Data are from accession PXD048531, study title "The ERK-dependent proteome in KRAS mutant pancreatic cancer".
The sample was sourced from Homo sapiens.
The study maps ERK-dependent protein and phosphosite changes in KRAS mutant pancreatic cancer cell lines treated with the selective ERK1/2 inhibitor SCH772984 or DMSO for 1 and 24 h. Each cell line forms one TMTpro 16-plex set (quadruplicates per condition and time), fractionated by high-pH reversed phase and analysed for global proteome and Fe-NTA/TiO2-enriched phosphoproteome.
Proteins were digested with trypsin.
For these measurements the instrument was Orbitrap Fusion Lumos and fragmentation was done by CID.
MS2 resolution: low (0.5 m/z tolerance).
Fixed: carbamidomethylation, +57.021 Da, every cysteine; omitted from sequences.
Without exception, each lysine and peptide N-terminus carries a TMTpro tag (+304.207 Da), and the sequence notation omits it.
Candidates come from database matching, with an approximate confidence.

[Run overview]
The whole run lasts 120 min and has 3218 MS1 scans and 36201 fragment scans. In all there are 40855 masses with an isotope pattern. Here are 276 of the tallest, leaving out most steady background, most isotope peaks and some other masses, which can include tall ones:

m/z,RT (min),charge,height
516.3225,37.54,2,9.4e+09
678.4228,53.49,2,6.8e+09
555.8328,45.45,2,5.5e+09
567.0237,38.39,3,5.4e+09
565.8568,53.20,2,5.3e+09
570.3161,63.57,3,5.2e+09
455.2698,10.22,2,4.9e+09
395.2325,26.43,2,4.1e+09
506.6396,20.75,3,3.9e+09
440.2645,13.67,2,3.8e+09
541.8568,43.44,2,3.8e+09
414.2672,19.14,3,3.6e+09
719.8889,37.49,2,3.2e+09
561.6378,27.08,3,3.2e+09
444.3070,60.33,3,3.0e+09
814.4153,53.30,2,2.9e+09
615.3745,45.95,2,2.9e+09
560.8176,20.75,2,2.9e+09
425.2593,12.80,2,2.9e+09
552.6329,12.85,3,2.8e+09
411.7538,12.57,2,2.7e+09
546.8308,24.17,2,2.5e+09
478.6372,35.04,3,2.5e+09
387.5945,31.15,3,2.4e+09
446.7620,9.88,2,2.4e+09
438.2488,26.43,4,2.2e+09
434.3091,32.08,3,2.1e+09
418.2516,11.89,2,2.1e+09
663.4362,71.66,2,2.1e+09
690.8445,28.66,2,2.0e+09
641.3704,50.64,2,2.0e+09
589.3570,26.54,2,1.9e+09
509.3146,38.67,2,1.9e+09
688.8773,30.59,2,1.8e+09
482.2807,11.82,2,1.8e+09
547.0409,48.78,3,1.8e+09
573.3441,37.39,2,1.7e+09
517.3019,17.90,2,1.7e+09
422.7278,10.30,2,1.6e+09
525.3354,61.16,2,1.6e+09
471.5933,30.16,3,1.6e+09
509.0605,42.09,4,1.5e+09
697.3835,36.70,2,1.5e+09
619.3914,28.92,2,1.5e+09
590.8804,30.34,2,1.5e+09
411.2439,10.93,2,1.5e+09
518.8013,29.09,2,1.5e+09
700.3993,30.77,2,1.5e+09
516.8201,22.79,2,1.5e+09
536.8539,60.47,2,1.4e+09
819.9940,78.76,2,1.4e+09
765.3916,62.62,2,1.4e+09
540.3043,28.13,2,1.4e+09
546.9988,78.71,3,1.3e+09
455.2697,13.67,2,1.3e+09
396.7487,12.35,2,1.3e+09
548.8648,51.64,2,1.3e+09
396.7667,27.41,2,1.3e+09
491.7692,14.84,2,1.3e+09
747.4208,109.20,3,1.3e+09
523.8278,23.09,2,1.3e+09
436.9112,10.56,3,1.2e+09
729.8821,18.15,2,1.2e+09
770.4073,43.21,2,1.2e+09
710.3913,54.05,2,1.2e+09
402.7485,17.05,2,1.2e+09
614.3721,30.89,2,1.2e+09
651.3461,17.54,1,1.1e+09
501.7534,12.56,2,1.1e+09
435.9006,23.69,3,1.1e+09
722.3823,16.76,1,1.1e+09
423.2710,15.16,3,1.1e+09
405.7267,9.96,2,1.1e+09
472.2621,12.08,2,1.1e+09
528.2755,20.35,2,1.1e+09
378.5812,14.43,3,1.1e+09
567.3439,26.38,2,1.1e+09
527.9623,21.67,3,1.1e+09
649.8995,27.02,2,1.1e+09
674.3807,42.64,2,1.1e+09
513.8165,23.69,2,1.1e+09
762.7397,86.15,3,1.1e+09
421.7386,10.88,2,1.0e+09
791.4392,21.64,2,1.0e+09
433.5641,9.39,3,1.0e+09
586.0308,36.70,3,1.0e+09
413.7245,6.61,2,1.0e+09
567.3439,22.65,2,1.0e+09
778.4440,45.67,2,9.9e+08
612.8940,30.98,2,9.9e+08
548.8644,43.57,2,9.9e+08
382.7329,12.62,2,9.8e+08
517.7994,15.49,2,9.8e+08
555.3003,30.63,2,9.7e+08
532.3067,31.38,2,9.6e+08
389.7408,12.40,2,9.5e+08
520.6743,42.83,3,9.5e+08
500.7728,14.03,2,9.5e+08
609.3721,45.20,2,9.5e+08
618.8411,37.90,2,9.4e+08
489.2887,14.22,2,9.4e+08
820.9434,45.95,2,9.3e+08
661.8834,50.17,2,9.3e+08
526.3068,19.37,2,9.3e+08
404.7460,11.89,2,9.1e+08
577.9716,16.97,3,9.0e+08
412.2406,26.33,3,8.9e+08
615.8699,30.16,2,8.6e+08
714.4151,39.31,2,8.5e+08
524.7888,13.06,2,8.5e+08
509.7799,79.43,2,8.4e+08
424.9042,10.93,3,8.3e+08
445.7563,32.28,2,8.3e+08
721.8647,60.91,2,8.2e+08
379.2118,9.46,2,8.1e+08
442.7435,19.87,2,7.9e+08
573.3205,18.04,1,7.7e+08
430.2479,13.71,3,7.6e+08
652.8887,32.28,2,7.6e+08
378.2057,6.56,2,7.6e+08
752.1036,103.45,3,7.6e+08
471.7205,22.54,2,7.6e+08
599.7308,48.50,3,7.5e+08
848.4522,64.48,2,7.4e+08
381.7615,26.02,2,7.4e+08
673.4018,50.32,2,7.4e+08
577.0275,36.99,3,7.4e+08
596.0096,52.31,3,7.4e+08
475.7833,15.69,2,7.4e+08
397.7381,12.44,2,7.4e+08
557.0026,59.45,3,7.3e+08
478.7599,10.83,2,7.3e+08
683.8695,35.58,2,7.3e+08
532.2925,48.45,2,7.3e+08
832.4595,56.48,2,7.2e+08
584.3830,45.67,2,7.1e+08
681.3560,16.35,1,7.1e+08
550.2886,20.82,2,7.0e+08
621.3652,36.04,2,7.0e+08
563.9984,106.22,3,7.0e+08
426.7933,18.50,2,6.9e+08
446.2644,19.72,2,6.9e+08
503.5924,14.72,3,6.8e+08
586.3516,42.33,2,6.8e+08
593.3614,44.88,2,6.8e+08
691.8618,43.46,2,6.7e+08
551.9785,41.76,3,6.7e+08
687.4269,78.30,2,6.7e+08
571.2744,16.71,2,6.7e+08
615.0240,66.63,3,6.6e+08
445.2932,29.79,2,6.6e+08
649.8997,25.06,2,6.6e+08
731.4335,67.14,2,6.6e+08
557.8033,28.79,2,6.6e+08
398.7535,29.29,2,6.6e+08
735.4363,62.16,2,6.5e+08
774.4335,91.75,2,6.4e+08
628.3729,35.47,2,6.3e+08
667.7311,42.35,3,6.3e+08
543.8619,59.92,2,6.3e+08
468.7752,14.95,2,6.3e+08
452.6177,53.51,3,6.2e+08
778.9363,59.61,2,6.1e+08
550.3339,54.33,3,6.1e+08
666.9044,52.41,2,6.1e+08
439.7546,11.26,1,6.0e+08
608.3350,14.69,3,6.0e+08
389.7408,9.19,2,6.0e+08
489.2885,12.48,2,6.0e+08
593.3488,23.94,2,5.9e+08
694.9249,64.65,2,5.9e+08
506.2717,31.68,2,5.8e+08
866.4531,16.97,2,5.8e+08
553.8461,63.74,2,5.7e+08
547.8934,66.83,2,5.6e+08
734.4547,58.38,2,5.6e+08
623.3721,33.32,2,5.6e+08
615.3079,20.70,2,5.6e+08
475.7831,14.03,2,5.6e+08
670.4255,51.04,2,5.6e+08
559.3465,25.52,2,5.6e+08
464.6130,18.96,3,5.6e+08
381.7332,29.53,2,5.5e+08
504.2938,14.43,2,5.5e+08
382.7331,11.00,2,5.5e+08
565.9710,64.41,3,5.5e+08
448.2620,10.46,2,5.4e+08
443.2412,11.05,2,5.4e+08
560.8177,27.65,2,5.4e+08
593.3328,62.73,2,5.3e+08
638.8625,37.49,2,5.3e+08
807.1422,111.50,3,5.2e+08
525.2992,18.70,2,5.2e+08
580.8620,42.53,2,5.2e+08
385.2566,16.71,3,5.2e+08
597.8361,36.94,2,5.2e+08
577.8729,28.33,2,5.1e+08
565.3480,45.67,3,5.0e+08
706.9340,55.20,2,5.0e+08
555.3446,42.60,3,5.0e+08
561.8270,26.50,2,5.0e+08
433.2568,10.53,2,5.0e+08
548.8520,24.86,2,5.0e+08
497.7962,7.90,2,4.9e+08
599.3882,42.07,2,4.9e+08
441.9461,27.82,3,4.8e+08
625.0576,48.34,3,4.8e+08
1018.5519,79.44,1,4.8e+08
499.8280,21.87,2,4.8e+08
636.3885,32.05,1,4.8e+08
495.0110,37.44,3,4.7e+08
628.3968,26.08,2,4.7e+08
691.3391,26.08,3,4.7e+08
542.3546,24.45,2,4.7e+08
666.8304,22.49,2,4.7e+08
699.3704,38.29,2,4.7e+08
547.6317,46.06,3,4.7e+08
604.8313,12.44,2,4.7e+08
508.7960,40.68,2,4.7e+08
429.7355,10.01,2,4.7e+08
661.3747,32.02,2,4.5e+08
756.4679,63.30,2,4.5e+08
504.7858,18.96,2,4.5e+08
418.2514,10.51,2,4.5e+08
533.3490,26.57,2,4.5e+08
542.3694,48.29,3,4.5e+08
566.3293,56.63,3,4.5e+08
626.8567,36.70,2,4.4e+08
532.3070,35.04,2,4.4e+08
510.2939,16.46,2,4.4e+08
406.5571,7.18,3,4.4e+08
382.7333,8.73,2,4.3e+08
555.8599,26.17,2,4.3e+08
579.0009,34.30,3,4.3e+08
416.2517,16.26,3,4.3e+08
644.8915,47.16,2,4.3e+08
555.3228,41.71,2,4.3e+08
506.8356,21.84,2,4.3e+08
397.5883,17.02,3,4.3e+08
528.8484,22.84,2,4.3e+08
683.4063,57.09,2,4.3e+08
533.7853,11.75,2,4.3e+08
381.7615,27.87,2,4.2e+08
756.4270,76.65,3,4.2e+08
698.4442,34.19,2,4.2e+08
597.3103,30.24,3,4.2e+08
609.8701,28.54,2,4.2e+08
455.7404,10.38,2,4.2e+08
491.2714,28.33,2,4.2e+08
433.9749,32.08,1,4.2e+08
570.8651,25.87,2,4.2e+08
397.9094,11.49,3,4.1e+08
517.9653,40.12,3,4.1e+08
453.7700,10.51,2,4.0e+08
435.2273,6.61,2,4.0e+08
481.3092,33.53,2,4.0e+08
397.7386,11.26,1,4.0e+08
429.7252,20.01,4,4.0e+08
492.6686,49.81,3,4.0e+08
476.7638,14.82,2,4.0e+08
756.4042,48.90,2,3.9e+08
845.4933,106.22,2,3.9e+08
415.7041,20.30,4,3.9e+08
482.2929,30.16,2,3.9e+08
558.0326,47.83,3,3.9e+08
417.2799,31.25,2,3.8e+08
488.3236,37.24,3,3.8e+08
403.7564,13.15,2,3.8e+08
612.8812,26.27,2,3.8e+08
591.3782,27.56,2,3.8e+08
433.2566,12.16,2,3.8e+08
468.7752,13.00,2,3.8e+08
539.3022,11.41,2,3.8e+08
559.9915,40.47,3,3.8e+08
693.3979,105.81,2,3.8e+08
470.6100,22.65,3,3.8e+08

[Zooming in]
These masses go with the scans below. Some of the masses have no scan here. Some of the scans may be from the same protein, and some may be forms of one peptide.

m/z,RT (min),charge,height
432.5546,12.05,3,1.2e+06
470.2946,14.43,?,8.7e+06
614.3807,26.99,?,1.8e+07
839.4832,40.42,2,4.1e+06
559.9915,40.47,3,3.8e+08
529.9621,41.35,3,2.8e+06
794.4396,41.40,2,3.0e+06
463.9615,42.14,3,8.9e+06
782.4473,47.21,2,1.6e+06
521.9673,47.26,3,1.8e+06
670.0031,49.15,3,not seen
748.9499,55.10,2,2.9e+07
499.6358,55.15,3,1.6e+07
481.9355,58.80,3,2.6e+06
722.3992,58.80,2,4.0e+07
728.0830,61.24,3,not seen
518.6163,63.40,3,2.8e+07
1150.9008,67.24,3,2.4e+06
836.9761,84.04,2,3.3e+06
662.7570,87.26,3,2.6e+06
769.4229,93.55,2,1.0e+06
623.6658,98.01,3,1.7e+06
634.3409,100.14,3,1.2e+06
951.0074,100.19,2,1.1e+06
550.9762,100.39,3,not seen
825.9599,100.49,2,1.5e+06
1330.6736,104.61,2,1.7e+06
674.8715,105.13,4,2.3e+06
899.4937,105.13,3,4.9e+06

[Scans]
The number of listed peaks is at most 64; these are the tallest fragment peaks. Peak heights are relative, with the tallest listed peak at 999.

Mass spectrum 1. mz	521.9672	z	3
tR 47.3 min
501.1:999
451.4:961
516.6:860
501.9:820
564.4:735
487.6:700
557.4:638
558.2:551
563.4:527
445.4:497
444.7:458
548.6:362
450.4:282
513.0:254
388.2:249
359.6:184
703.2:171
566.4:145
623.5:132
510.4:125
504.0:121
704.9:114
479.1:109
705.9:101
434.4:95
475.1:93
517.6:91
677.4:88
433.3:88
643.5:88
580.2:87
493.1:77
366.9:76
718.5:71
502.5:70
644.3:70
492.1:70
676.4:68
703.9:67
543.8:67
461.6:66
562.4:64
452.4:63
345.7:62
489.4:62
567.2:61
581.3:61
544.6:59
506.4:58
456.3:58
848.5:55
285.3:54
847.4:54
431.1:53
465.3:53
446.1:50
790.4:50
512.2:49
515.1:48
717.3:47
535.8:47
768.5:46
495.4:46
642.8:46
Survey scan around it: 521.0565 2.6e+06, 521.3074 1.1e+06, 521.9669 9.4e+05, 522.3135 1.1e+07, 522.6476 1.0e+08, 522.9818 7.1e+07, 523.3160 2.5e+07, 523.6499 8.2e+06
Suggested sequence: EEPDGPALK (0.99)
What each peak is:
ion	m/z
b7++ or y7++	501.1
y1	451.4
y2	564.4
b8++	557.4
b2	563.4
b8-H2O++	548.6
b4++	388.2
b1 or y1-NH3	434.4
y4++	366.9
y1 isotope	452.4

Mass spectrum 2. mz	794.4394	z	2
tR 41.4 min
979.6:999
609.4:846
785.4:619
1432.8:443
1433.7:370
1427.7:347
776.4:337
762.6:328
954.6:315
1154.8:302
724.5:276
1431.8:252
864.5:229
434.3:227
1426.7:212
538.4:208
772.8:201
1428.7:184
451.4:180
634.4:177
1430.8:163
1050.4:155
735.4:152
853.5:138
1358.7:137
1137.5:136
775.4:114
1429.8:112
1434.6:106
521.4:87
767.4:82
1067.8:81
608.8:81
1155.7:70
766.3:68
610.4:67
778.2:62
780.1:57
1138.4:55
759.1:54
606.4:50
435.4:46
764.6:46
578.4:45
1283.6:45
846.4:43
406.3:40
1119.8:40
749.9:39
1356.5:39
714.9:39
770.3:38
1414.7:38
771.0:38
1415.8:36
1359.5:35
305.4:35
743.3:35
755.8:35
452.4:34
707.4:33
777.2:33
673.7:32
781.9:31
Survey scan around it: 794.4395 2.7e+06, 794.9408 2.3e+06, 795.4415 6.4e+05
Suggested sequence: ESLTEDASK (0.99)
What each peak is:
ion	m/z
b6	979.6
y3	609.4
precursor-H2O++	785.4
y6	954.6
y8	1154.8
y4	724.5
b5	864.5
b1	434.3
y2	538.4
y1	451.4
b3	634.4
b4	735.4
y5	853.5
b8	1137.5
b2	521.4
y7	1067.8
y8 isotope	1155.7
y3 isotope	610.4
b8 isotope	1138.4
a3	606.4
b1 isotope	435.4
b5-H2O	846.4
a1	406.3
y1 isotope	452.4

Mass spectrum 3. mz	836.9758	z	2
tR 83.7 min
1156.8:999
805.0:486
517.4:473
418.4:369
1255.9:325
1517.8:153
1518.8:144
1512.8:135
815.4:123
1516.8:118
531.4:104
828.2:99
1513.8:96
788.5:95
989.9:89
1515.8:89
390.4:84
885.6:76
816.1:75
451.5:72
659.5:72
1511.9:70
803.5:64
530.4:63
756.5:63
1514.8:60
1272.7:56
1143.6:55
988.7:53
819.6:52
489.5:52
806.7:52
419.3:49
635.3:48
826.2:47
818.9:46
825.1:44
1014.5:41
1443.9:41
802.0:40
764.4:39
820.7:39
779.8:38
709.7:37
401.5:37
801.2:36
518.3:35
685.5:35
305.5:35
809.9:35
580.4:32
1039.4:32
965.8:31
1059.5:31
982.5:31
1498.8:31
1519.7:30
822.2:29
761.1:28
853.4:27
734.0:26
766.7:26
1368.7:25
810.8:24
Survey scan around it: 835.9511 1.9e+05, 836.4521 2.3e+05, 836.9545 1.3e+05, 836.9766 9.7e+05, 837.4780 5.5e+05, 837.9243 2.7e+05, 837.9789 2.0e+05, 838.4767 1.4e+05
Suggested sequence: LVPAAEEEELLR (0.99)
What each peak is:
ion	m/z
y10	1156.8
b2	517.4
b1	418.4
y11	1255.9
precursor-H2O++	828.2
y6	788.5
a1	390.4
b6	885.6
y5	659.5
y4	530.4
b5	756.5
b9	1272.7
b8	1143.6
y8	988.7
a2	489.5
b1 isotope	419.3
b7	1014.5
y3	401.5
b2 isotope	518.3
b4	685.5
y9	1059.5
b11	1498.8

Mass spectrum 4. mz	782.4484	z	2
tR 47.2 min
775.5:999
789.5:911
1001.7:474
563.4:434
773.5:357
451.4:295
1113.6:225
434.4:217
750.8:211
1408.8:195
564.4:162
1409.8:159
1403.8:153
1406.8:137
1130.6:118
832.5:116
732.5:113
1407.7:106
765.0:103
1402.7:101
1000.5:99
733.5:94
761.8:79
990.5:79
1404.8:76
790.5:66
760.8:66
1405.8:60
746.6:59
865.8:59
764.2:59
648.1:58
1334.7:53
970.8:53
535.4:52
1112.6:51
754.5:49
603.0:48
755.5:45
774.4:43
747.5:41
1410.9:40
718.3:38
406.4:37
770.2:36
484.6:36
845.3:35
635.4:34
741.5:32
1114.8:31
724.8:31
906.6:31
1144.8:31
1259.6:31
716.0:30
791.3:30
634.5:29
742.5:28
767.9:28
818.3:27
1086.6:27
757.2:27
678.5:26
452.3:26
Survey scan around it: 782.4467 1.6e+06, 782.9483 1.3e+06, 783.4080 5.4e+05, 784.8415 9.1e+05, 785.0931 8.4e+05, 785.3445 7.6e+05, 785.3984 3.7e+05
The same neutral mass as scan 1, in a different charge state and at about the same time. Recurring here: scan 1's b2, y1 and y2.
Suggested sequence: EEPDGPALK (0.99)
What each peak is:
ion	m/z
b4	775.5
y5	789.5
y7	1001.7
b2	563.4
precursor-H2O++	773.5
y1	451.4
b8	1113.6
b1 or y1-NH3	434.4
y2	564.4
y8	1130.6
b5	832.5
y4	732.5
b7	1000.5
y5 isotope	790.5
a2	535.4
y8-H2O	1112.6
a1	406.4
y3	635.4
b8 isotope	1114.8
y1 isotope	452.3

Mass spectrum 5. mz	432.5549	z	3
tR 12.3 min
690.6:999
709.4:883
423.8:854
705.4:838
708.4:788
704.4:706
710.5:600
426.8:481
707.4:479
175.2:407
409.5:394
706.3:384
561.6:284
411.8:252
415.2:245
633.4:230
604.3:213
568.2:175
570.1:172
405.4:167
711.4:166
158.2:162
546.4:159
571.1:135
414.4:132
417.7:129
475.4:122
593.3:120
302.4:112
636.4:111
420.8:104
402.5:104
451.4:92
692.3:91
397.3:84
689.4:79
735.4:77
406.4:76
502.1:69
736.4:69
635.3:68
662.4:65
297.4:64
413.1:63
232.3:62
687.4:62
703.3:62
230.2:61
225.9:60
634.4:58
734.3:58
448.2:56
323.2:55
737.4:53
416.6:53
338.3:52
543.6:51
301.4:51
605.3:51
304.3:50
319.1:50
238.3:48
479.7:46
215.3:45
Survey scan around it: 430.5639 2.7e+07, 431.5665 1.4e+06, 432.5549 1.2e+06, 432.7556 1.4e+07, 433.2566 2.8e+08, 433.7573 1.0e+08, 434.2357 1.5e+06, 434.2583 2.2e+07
Suggested sequence: QCVEHYR (0.95)
What each peak is:
ion	m/z
precursor-H2O+++	426.8
y1	175.2
b6++	561.6
y4	604.3
a1	405.4
y1-NH3	158.2
y3	475.4
b2	593.3
b4-H2O++	402.5
b3	692.3
y5	703.3
y2	338.3
y4 isotope	605.3

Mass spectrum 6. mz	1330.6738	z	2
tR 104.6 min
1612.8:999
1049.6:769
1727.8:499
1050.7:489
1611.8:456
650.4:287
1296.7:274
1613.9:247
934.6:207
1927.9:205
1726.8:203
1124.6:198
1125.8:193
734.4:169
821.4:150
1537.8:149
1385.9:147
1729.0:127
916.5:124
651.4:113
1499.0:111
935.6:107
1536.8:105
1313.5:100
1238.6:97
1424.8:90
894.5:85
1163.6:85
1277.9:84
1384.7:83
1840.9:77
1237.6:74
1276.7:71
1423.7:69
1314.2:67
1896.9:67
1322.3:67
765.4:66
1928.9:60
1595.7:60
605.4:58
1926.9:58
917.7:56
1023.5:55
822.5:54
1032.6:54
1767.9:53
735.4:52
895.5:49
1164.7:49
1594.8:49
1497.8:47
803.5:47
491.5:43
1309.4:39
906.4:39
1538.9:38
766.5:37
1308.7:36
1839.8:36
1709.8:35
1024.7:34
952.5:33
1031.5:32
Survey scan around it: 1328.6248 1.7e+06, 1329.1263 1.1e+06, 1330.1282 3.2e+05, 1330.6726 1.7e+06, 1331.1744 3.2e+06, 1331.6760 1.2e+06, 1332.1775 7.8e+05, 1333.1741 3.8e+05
Suggested sequence: SVNESLN(+0.98)NLFITEEDYQALR (0.99)
What each peak is:
ion	m/z
b7	1049.6
b7 isotope	1050.7
y13	1611.8
y5	650.4
b6	934.6
y14	1726.8
y9	1124.6
b4	734.4
b5	821.4
b6-H2O	916.5
y5 isotope	651.4
b6 isotope	935.6
b11	1536.8
y7	894.5
b8	1163.6
y11	1384.7
y10	1237.6
b9	1276.7
b10	1423.7
y6	765.4
y13-NH3 isotope	1595.7
b3	605.4
y16	1926.9
y8	1023.5
b5 isotope	822.5
b7-NH3	1032.6
b4 isotope	735.4
y7 isotope	895.5
b8 isotope	1164.7
y13-NH3	1594.8
y12	1497.8
b5-H2O	803.5
b2	491.5
a6	906.4
y6 isotope	766.5
y15	1839.8
y14-NH3	1709.8
y8 isotope	1024.7
b7-H2O	1031.5

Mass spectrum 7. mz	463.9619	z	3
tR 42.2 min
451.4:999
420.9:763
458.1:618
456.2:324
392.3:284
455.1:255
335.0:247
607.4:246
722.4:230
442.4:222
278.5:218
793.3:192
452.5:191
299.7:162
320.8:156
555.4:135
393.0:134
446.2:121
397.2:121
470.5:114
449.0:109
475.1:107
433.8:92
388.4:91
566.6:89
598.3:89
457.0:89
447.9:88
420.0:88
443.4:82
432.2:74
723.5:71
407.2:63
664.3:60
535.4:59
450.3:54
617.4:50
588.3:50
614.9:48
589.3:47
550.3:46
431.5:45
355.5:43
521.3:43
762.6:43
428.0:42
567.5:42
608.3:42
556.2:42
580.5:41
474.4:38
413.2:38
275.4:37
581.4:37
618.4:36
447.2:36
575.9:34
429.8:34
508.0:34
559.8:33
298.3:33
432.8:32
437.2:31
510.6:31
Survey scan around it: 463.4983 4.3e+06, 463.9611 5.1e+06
Suggested sequence: HIIDGVK (0.98)
What each peak is:
ion	m/z
y1	451.4
b5++	420.9
precursor-H2O+++	458.1
b4++	392.3
b3++	335.0
y3	607.4
y4	722.4
b1	442.4
b2++	278.5
y1 isotope	452.5
b2	555.4
b6++	470.5
y6++	475.1
b1 isotope	443.4
y4 isotope	723.5
y3 isotope	608.3
b2 isotope	556.2

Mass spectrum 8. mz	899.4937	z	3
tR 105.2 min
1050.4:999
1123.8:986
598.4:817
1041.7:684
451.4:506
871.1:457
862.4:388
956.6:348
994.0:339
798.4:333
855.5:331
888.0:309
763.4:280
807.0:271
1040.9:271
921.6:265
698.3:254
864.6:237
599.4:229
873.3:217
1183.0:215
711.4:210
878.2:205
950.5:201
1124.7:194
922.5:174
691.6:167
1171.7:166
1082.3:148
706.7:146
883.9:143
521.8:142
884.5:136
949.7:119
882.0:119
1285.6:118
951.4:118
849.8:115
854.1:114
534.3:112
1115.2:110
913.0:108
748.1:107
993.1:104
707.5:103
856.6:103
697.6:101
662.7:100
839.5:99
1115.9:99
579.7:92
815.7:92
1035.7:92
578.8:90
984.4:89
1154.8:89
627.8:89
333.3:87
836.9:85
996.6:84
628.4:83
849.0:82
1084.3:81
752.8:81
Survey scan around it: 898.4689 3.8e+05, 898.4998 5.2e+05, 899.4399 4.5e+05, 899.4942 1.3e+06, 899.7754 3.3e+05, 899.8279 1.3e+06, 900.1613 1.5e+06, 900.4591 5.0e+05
Suggested sequence: NDWHGGAIVSALSQTGSLFK (0.99)
What each peak is:
ion	m/z
b18++	1050.4
b19++	1123.8
y2	598.4
y1	451.4
b14++	871.1
y6	956.6
b17++	994.0
y4	798.4
y5	855.5
b12++	763.4
b13++	807.0
b15++	921.6
y2 isotope	599.4
y3	711.4
b16++	950.5
y8	1171.7
y18++	1082.3
b11++	706.7
b7++	521.8
b2	534.3
y5 isotope	856.6
b9++	627.8

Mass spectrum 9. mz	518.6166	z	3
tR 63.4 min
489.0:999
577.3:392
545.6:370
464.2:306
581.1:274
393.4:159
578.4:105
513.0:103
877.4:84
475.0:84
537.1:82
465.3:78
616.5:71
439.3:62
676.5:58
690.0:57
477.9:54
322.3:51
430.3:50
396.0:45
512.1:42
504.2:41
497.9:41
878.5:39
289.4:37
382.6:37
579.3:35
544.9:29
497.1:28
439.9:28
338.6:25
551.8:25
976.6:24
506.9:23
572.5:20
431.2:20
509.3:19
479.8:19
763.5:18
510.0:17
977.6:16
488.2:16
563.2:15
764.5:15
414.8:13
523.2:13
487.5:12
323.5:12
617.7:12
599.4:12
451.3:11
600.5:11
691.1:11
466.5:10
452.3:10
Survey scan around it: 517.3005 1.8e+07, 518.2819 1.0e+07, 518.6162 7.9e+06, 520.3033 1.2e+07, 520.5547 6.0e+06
Suggested sequence: EELSNVLAAM(+15.99)R as its M+1 isotope (0.90) / RSQWIWAM(+15.99)R (0.05)
More than one peptide fits the precursor and some of the fragments.
What each peak is for the first candidate:
ion	m/z
b6++	489.0
y5	577.3
b7++	545.6
y4	464.2
b8++	581.1
y3	393.4
y5 isotope	578.4
y8 or b5	877.4
y4 isotope	465.3
b9++	616.5
b10++	690.0
y2	322.3
y7++	396.0
y5++	289.4
b6	976.6
b6 isotope	977.6

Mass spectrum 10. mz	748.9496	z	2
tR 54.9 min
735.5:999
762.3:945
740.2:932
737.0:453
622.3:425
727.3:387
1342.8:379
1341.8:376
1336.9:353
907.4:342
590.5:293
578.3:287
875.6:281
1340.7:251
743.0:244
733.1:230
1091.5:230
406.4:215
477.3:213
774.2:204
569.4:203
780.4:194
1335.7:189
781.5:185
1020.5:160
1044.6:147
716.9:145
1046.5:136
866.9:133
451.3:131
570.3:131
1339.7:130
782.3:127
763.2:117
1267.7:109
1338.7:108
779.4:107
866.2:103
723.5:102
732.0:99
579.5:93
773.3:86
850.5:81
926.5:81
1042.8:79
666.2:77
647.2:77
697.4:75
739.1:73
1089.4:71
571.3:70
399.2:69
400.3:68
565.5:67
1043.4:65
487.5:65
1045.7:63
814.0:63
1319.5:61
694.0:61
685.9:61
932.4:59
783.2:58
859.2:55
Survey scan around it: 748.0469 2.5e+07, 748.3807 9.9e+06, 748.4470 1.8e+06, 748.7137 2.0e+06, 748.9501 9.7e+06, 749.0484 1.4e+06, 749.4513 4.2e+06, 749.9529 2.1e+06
Suggested sequence: TALGDIGNK (0.99)
What each peak is:
ion	m/z
y4	735.5
b5	762.3
precursor-H2O++	740.2
y3	622.3
y6	907.4
b3	590.5
b6	875.6
y8	1091.5
b1	406.4
b2	477.3
y7	1020.5
b8	1046.5
y1	451.3
b5 isotope	763.2
y5	850.5
b4	647.2
y2	565.5
b7	932.4

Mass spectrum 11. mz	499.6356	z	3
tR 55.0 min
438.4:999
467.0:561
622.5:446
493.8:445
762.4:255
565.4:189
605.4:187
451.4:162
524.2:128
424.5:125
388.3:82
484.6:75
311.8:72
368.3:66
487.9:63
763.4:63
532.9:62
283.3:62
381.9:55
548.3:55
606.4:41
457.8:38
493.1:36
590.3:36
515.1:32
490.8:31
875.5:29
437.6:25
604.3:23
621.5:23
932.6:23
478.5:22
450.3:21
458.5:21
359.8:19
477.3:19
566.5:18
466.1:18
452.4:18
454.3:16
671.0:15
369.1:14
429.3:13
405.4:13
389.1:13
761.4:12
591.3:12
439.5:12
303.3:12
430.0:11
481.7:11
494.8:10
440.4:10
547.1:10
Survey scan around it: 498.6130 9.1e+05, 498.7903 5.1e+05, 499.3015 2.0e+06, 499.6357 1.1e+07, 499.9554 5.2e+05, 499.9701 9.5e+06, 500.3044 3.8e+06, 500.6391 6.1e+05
The same neutral mass as scan 10, in a different charge state and at about the same time. Recurring here: scan 10's b3, b5, b6, b7, y1, y2 and y3.
Suggested sequence: TALGDIGNK (0.99)
What each peak is:
ion	m/z
b6++	438.4
b7++	467.0
y3	622.5
precursor-H2O+++	493.8
b5	762.4
y2	565.4
y3-NH3	605.4
y1	451.4
b8++	524.2
y3++	311.8
y4++	368.3
b5 isotope	763.4
y2++	283.3
b5++	381.9
y2-NH3	548.3
y3-NH3 isotope	606.4
b7-H2O++	457.8
b3	590.3
b6	875.5
b7	932.6
y2 isotope	566.5
y1 isotope	452.4
b3 isotope	591.3

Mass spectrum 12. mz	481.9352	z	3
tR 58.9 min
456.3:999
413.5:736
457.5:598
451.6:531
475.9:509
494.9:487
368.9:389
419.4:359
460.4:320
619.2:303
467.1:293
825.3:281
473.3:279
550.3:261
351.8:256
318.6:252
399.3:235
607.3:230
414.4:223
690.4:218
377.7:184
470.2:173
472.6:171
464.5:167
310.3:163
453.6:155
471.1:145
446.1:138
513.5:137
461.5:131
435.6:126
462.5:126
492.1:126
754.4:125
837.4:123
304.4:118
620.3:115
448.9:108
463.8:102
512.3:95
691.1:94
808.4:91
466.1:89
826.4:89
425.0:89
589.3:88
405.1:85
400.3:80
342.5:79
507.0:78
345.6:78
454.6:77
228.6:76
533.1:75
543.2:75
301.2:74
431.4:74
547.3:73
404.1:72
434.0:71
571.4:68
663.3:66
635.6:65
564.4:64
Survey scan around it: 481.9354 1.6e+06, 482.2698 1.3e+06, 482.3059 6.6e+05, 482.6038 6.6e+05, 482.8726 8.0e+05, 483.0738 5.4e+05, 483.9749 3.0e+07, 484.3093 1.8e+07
Suggested sequence: NTSFAYPAIR (0.99)
What each peak is:
ion	m/z
y4	456.3
b5++	413.5
precursor-H2O+++	475.9
b6++	494.9
y7++	419.4
y5	619.2
b5	825.3
b3	607.3
y6	690.4
y5++	310.3
y9++	513.5
b4	754.4
y7	837.4
y5 isotope	620.3
b5 isotope	826.4
b3-H2O	589.3
y6++	345.6
y4++	228.6
b7++	543.2
b9++	635.6

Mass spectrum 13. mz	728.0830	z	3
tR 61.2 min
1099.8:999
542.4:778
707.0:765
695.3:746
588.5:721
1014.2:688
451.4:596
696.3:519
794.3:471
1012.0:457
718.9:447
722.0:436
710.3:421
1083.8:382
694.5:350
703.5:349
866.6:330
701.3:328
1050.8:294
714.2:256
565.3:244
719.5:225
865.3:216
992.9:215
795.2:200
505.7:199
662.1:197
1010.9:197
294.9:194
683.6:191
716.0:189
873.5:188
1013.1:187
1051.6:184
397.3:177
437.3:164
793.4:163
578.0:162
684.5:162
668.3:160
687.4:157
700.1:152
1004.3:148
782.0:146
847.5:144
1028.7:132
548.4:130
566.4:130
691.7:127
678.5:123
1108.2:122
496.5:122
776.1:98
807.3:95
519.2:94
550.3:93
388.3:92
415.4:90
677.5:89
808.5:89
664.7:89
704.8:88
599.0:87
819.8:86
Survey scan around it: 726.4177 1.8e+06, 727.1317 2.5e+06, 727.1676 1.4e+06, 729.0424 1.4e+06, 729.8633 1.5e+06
Suggested sequence: TITGSTYAPIGEVHK (0.99)
What each peak is:
ion	m/z
b8	1099.8
y7++	542.4
y2	588.5
y1	451.4
y10++	710.3
y7	1083.8
b14++	866.6
y2++	294.9
y5	873.5
y8++	578.0
y3	687.4
y12++	782.0
b7	1028.7
b4	677.5
b9++	599.0

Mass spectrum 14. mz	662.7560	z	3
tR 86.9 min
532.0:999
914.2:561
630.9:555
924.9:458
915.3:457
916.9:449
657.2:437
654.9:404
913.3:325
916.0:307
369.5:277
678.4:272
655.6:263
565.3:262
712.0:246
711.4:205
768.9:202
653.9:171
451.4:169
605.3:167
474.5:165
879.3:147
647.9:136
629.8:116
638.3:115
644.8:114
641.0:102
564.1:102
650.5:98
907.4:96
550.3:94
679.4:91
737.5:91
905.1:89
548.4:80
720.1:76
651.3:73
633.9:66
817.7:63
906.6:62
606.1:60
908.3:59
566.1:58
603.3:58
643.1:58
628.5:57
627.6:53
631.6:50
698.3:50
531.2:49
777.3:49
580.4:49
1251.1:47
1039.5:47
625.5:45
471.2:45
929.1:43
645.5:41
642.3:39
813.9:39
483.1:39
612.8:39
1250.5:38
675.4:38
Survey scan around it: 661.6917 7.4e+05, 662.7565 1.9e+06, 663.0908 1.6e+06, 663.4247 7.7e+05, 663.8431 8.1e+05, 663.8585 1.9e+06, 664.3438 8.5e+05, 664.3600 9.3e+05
Suggested sequence: KPIDFVLNK (0.99)
What each peak is:
ion	m/z
b4++	532.0
y5	924.9
precursor-H2O+++	657.2
b6++	654.9
b1++	369.5
y3	678.4
y2	565.3
b7++	711.4
b8++	768.9
y1	451.4
b5++	605.3
b3++	474.5
y3 isotope	679.4
b1	737.5
y2-NH3	548.4
y6	1039.5
y8++	625.5

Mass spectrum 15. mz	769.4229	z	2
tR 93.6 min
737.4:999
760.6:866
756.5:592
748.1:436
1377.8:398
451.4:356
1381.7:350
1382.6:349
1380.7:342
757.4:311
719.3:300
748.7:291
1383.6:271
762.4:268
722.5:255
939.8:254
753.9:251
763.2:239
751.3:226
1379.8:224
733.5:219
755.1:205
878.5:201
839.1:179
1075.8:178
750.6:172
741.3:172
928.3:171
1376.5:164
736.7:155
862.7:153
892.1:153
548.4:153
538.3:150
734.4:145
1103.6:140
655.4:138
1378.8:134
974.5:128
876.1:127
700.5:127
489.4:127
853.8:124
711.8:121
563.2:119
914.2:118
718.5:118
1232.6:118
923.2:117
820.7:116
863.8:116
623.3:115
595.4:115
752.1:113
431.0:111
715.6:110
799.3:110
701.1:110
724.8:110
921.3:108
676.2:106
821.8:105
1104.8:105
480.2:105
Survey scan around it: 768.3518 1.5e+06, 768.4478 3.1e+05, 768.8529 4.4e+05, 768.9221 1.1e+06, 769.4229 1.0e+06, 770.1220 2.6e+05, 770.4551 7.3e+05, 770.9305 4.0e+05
Suggested sequence: RSQWIWAMR (0.90)
What each peak is:
ion	m/z
precursor-H2O++	760.6
b4 or y6	862.7
b2	548.4
y4	563.2
b7	1232.6
y5 or b3	676.2

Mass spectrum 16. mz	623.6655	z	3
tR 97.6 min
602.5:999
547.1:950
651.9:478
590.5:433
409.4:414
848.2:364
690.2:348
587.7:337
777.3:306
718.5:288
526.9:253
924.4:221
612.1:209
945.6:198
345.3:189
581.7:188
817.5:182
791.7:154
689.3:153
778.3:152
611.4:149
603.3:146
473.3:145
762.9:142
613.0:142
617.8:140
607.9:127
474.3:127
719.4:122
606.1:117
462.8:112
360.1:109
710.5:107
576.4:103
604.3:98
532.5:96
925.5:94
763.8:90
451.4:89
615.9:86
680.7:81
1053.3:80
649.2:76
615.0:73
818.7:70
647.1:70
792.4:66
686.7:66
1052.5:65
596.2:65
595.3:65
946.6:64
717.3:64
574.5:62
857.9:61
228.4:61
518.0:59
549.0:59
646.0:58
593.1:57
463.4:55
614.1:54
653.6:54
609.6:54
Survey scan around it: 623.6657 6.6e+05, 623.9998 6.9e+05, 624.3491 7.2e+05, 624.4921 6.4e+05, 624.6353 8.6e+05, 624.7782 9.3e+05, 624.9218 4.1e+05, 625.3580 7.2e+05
Suggested sequence: GLGWVQFSSEEGLR (0.99)
What each peak is:
ion	m/z
b7++	547.1
b8++	590.5
b5++	409.4
b13++	848.2
y6	690.2
y7	777.3
b4	718.5
y9++	526.9
y8	924.4
b6	945.6
y3	345.3
b5	817.5
b12++	791.7
y7 isotope	778.3
y5	603.3
b6++	473.3
b11++	762.9
precursor-H2O+++	617.8
y4	474.3
b4 isotope	719.4
y8++	462.8
y10++	576.4
y8 isotope	925.5
b5 isotope	818.7
y9	1052.5
b6 isotope	946.6

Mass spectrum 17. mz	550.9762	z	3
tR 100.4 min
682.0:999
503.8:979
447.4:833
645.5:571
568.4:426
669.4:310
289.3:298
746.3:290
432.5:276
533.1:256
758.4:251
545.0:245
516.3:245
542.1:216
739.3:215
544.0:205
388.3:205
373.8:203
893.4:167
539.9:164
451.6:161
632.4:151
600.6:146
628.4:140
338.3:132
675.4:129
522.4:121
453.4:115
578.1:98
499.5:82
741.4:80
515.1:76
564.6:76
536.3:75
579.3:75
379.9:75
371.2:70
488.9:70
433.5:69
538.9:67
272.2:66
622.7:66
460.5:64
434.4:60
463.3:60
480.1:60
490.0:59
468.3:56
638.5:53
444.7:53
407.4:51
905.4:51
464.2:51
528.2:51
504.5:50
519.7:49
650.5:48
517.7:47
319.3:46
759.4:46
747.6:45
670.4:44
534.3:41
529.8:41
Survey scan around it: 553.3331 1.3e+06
Suggested sequence: ELQAFLEQVNR (0.99)
What each peak is:
ion	m/z
b9++	682.0
b6++	503.8
b5++	447.4
y5	645.5
b7++	568.4
y2	289.3
b4	746.3
y6	758.4
y4	516.3
b10++	739.3
y9-H2O++	544.0
y3	388.3
b5	893.4
b8++	632.4
y5-NH3	628.4
b3	675.4
y7++	453.4
y6++	379.9
y8++	488.9
y2-NH3	272.2
y6 isotope	759.4

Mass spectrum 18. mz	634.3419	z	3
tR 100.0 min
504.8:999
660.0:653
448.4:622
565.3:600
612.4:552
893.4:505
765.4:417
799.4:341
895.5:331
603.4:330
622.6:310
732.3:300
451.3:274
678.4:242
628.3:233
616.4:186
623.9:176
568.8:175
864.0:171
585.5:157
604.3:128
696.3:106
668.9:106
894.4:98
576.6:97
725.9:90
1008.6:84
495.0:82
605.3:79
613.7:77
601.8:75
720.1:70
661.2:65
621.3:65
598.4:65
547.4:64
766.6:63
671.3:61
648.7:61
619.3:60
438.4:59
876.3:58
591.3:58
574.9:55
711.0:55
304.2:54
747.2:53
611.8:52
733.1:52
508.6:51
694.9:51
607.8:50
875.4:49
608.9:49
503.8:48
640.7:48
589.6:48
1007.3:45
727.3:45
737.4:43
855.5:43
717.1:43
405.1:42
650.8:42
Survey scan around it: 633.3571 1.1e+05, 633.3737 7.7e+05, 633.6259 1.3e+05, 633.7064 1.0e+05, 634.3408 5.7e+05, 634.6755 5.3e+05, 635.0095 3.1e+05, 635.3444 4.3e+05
Suggested sequence: EGLQYLQSLNFER (0.99)
What each peak is:
ion	m/z
b6++	504.8
b9-H2O++	660.0
b5++	448.4
y4	565.3
b8++	612.4
y7	893.4
y6	765.4
b11++	799.4
b5	895.5
b8-H2O++	603.4
y3	451.3
y5	678.4
precursor-H2O+++	628.3
b7++	568.8
b12++	864.0
y9++	585.5
b9++	668.9
y7 isotope	894.4
b6	1008.6
y8-H2O++	495.0
y6 isotope	766.6
y2	304.2
y7-H2O	875.4
y8++	503.8

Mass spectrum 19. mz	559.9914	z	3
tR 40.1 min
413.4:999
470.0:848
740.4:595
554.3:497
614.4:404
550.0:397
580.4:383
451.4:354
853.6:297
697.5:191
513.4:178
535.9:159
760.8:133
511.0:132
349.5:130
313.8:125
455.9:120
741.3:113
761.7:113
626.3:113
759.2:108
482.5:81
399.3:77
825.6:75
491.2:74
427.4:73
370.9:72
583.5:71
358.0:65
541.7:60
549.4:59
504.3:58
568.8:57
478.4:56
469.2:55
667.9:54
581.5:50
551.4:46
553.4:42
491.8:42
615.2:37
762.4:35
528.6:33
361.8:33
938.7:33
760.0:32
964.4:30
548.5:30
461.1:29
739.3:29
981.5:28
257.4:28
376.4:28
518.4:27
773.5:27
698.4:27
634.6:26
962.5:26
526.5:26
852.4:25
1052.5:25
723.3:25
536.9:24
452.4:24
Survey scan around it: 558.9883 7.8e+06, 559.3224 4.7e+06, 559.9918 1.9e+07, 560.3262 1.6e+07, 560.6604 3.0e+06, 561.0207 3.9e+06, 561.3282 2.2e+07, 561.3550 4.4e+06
Suggested sequence: AHIAQLCEK (0.99)
What each peak is:
ion	m/z
b5++	413.4
b6++	470.0
y3	740.4
precursor-H2O+++	554.3
b8++	614.4
b7++	550.0
y2	580.4
y1	451.4
y4	853.6
b4	697.5
b2	513.4
b4++	349.5
b3++	313.8
y3 isotope	741.3
b3	626.3
y5-H2O++	482.5
b5	825.6
y4++	427.4
y7++	583.5
y2 isotope	581.5
b6	938.7
y5	981.5
b1	376.4
b4 isotope	698.4
y6	1052.5
y1 isotope	452.4

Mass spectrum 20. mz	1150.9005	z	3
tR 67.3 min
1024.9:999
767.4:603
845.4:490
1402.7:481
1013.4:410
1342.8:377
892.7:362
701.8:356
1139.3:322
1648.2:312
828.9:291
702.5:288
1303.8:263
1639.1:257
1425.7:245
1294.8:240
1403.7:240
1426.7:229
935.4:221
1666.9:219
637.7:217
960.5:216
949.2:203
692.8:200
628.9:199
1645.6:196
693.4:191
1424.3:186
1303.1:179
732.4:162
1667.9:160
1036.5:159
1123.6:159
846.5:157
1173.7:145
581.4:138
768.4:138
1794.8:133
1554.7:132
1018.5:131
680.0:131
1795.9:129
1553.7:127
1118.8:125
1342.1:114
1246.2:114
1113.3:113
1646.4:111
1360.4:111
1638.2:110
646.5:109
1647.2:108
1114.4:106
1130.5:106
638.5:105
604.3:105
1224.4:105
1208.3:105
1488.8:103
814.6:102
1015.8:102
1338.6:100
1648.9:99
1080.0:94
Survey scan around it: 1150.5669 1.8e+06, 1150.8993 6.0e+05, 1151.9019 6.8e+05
Suggested sequence: FEGEPATHTQPGVQLQSNTYDLQESNVR as its M+1 isotope (0.35) / FEGEPATHTQPGVQ(+0.98)LQSNTYDLQESNVR (0.20) / FEGEPATHTQPGVQLQ(+0.98)SNTYDLQESNVR (0.15) / FEGEPATHTQ(+0.98)PGVQLQSNTYDLQESNVR (0.10)
What each peak is for the first candidate:
ion	m/z
y18++	1024.9
b4	767.4
y7	845.4
b10	1402.7
b16++	1013.4
b14++	892.7
b10++	701.8
y20++	1139.3
b13++	828.9
y12	1425.7
b10 isotope	1403.7
y12 isotope	1426.7
b6	935.4
y14	1666.9
y8	960.5
b15++	949.2
b21++	1303.1
y6	732.4
y14 isotope	1667.9
b7	1036.5
y9	1123.6
y7 isotope	846.5
b8	1173.7
b2	581.4
b4 isotope	768.4
y15	1794.8
y13 isotope	1554.7
b7-H2O	1018.5
y15 isotope	1795.9
y13	1553.7
y24++	1342.1
b27++	1638.2
y5	604.3
y11	1338.6
y14-H2O	1648.9

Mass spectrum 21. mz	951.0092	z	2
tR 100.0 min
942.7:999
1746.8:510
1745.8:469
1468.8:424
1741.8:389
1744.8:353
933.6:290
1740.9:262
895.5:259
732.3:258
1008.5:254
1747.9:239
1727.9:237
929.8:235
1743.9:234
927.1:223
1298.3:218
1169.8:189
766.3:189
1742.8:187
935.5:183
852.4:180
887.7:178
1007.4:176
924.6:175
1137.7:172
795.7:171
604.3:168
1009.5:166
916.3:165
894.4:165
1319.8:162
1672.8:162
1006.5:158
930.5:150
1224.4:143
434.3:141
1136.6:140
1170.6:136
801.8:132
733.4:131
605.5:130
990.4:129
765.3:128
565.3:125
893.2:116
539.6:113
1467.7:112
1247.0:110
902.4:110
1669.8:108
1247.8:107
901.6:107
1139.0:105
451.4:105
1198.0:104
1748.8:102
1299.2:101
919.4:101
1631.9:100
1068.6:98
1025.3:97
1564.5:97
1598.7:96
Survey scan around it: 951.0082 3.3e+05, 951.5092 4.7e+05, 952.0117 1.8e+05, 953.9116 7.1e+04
The same neutral mass as scan 18, in a different charge state and at about the same time. Recurring here: that scan's b5, b6, y3, y4, y6 and y7.
Suggested sequence: EGLQYLQSLNFER (0.99)
What each peak is:
ion	m/z
b5	895.5
b4	732.3
b6	1008.5
y9	1169.8
b3	604.3
b6 isotope	1009.5
b9-NH3	1319.8
y8	1006.5
b1	434.3
b7	1136.6
b4 isotope	733.4
y6	765.3
y4	565.3
y7	893.2
y12	1467.7
y3	451.4

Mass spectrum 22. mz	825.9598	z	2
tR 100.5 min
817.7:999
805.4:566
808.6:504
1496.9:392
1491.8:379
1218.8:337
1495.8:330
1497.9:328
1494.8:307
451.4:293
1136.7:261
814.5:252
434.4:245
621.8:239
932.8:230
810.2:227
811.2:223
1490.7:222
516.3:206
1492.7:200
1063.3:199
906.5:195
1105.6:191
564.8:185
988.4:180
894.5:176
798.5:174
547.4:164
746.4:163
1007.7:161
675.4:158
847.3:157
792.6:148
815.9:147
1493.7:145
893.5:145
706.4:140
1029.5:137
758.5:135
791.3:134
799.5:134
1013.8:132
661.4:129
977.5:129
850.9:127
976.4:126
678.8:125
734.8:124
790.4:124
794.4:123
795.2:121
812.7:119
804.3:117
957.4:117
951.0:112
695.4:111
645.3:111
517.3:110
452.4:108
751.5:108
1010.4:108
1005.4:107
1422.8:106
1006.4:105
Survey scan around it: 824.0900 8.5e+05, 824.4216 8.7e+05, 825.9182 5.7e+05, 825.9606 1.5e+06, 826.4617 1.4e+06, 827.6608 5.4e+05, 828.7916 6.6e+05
The same neutral mass as scan 17, in a different charge state and at about the same time. The peaks in common include scan 17's b3, b4, b5, y4, y5 and y6.
Suggested sequence: ELQAFLEQVNR (0.99)
What each peak is:
ion	m/z
b1	434.4
y4	516.3
b2	547.4
b4	746.4
b3	675.4
b5	893.5
y6	758.5
y8	976.4
y5	645.3

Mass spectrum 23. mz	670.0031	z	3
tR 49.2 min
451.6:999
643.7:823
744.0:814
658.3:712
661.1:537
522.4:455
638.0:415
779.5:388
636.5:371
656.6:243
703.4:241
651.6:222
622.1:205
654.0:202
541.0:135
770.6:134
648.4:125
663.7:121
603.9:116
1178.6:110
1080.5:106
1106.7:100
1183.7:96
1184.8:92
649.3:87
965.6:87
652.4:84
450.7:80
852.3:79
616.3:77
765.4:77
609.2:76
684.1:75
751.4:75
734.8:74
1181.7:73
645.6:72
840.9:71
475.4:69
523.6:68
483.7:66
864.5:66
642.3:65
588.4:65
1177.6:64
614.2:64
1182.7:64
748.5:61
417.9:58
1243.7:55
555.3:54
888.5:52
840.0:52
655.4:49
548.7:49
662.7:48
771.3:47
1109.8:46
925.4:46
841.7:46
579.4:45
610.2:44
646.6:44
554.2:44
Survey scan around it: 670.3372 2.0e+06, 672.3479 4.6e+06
Suggested sequence: CNDSALDYNEAK (0.99)
What each peak is:
ion	m/z
y1	451.6
b10++	744.0
y9++	658.3
y2 or y6++	522.4
b11++	779.5
y3	651.6
b7++	541.0
b11-H2O++	770.6
b7	1080.5
b6	965.6
y4	765.4
b8	1243.7
b2	579.4

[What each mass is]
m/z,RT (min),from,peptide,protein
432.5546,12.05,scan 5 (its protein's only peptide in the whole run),QCVEHYR,KDM5B (rests on one peptide)
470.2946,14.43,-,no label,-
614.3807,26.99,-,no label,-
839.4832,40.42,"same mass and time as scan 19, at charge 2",AHIAQLCEK,CLTC (or a close relative)
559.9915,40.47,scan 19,AHIAQLCEK,CLTC (or a close relative)
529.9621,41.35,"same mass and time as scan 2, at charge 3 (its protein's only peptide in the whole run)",ESLTEDASK,FANCD2 (rests on one peptide)
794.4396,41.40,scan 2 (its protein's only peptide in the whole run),ESLTEDASK,FANCD2 (rests on one peptide)
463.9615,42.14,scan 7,HIIDGVK,SLIRP
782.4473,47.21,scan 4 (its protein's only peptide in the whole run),EEPDGPALK,ZMIZ2 (rests on one peptide)
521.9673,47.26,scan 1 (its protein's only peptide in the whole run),EEPDGPALK,ZMIZ2 (rests on one peptide)
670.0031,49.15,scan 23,CNDSALDYNEAK,ATP2A2 (or a close relative)
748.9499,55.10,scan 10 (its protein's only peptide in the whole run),TALGDIGNK,CCNB1 (rests on one peptide)
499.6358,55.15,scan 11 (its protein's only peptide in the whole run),TALGDIGNK,CCNB1 (rests on one peptide)
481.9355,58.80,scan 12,NTSFAYPAIR,DAP3
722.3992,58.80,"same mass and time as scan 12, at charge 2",NTSFAYPAIR,DAP3
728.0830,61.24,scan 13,TITGSTYAPIGEVHK,ATP2A2
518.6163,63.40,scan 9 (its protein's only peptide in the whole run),EELSNVLAAM(+15.99)R as its M+1 isotope,RPL36 (rests on one peptide)
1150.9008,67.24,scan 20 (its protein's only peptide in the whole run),FEGEPATHTQPGVQLQSNTYDLQESNVR as its M+1 isotope (only a guess),"SEPTIN6, if the peptide is right (rests on one peptide)"
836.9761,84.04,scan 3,LVPAAEEEELLR,MTCL1
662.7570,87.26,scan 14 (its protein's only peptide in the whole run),KPIDFVLNK,ZNF800 (rests on one peptide)
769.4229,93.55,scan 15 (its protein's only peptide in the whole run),RSQWIWAMR,DNAH14 (rests on one peptide)
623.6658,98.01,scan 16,GLGWVQFSSEEGLR,SLIRP
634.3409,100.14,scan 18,EGLQYLQSLNFER,RRN3
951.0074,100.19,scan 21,EGLQYLQSLNFER,RRN3
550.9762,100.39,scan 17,ELQAFLEQVNR,MTCL1
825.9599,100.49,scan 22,ELQAFLEQVNR,MTCL1
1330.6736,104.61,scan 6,SVNESLN(+0.98)NLFITEEDYQALR,CLTC
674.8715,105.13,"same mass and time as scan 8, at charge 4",NDWHGGAIVSALSQTGSLFK,DAP3
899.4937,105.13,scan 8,NDWHGGAIVSALSQTGSLFK,DAP3

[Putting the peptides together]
- Scans 3, 17 and 22: 2 peptides of Microtubule cross-linking factor 1 (MTCL1, Q9Y4B5). These scans cover residues 327-338 and 885-895 of its 1905 residues.
- Scans 6 and 19: 2 peptides of Clathrin heavy chain 1 (CLTC, Q00610). These scans cover residues 611-619 and 1462-1481 of its 1675 residues. 1 of the peptides could also come from a close relative.
- Scans 7 and 16: 2 peptides of SRA stem-loop-interacting RNA-binding protein, mitochondrial (SLIRP, Q9GZT3). These scans cover residues 61-74 and 82-88 of its 109 residues.
- Scans 8 and 12: 2 peptides of Small ribosomal subunit protein mS29 (DAP3, P51398). These scans cover residues 114-123 and 299-318 of its 398 residues.
- Scans 13 and 23: 2 peptides of Sarcoplasmic/endoplasmic reticulum calcium ATPase 2 (ATP2A2, P16615). These scans cover residues 383-397 and 420-431 of its 1042 residues. 1 of the peptides could also come from a close relative.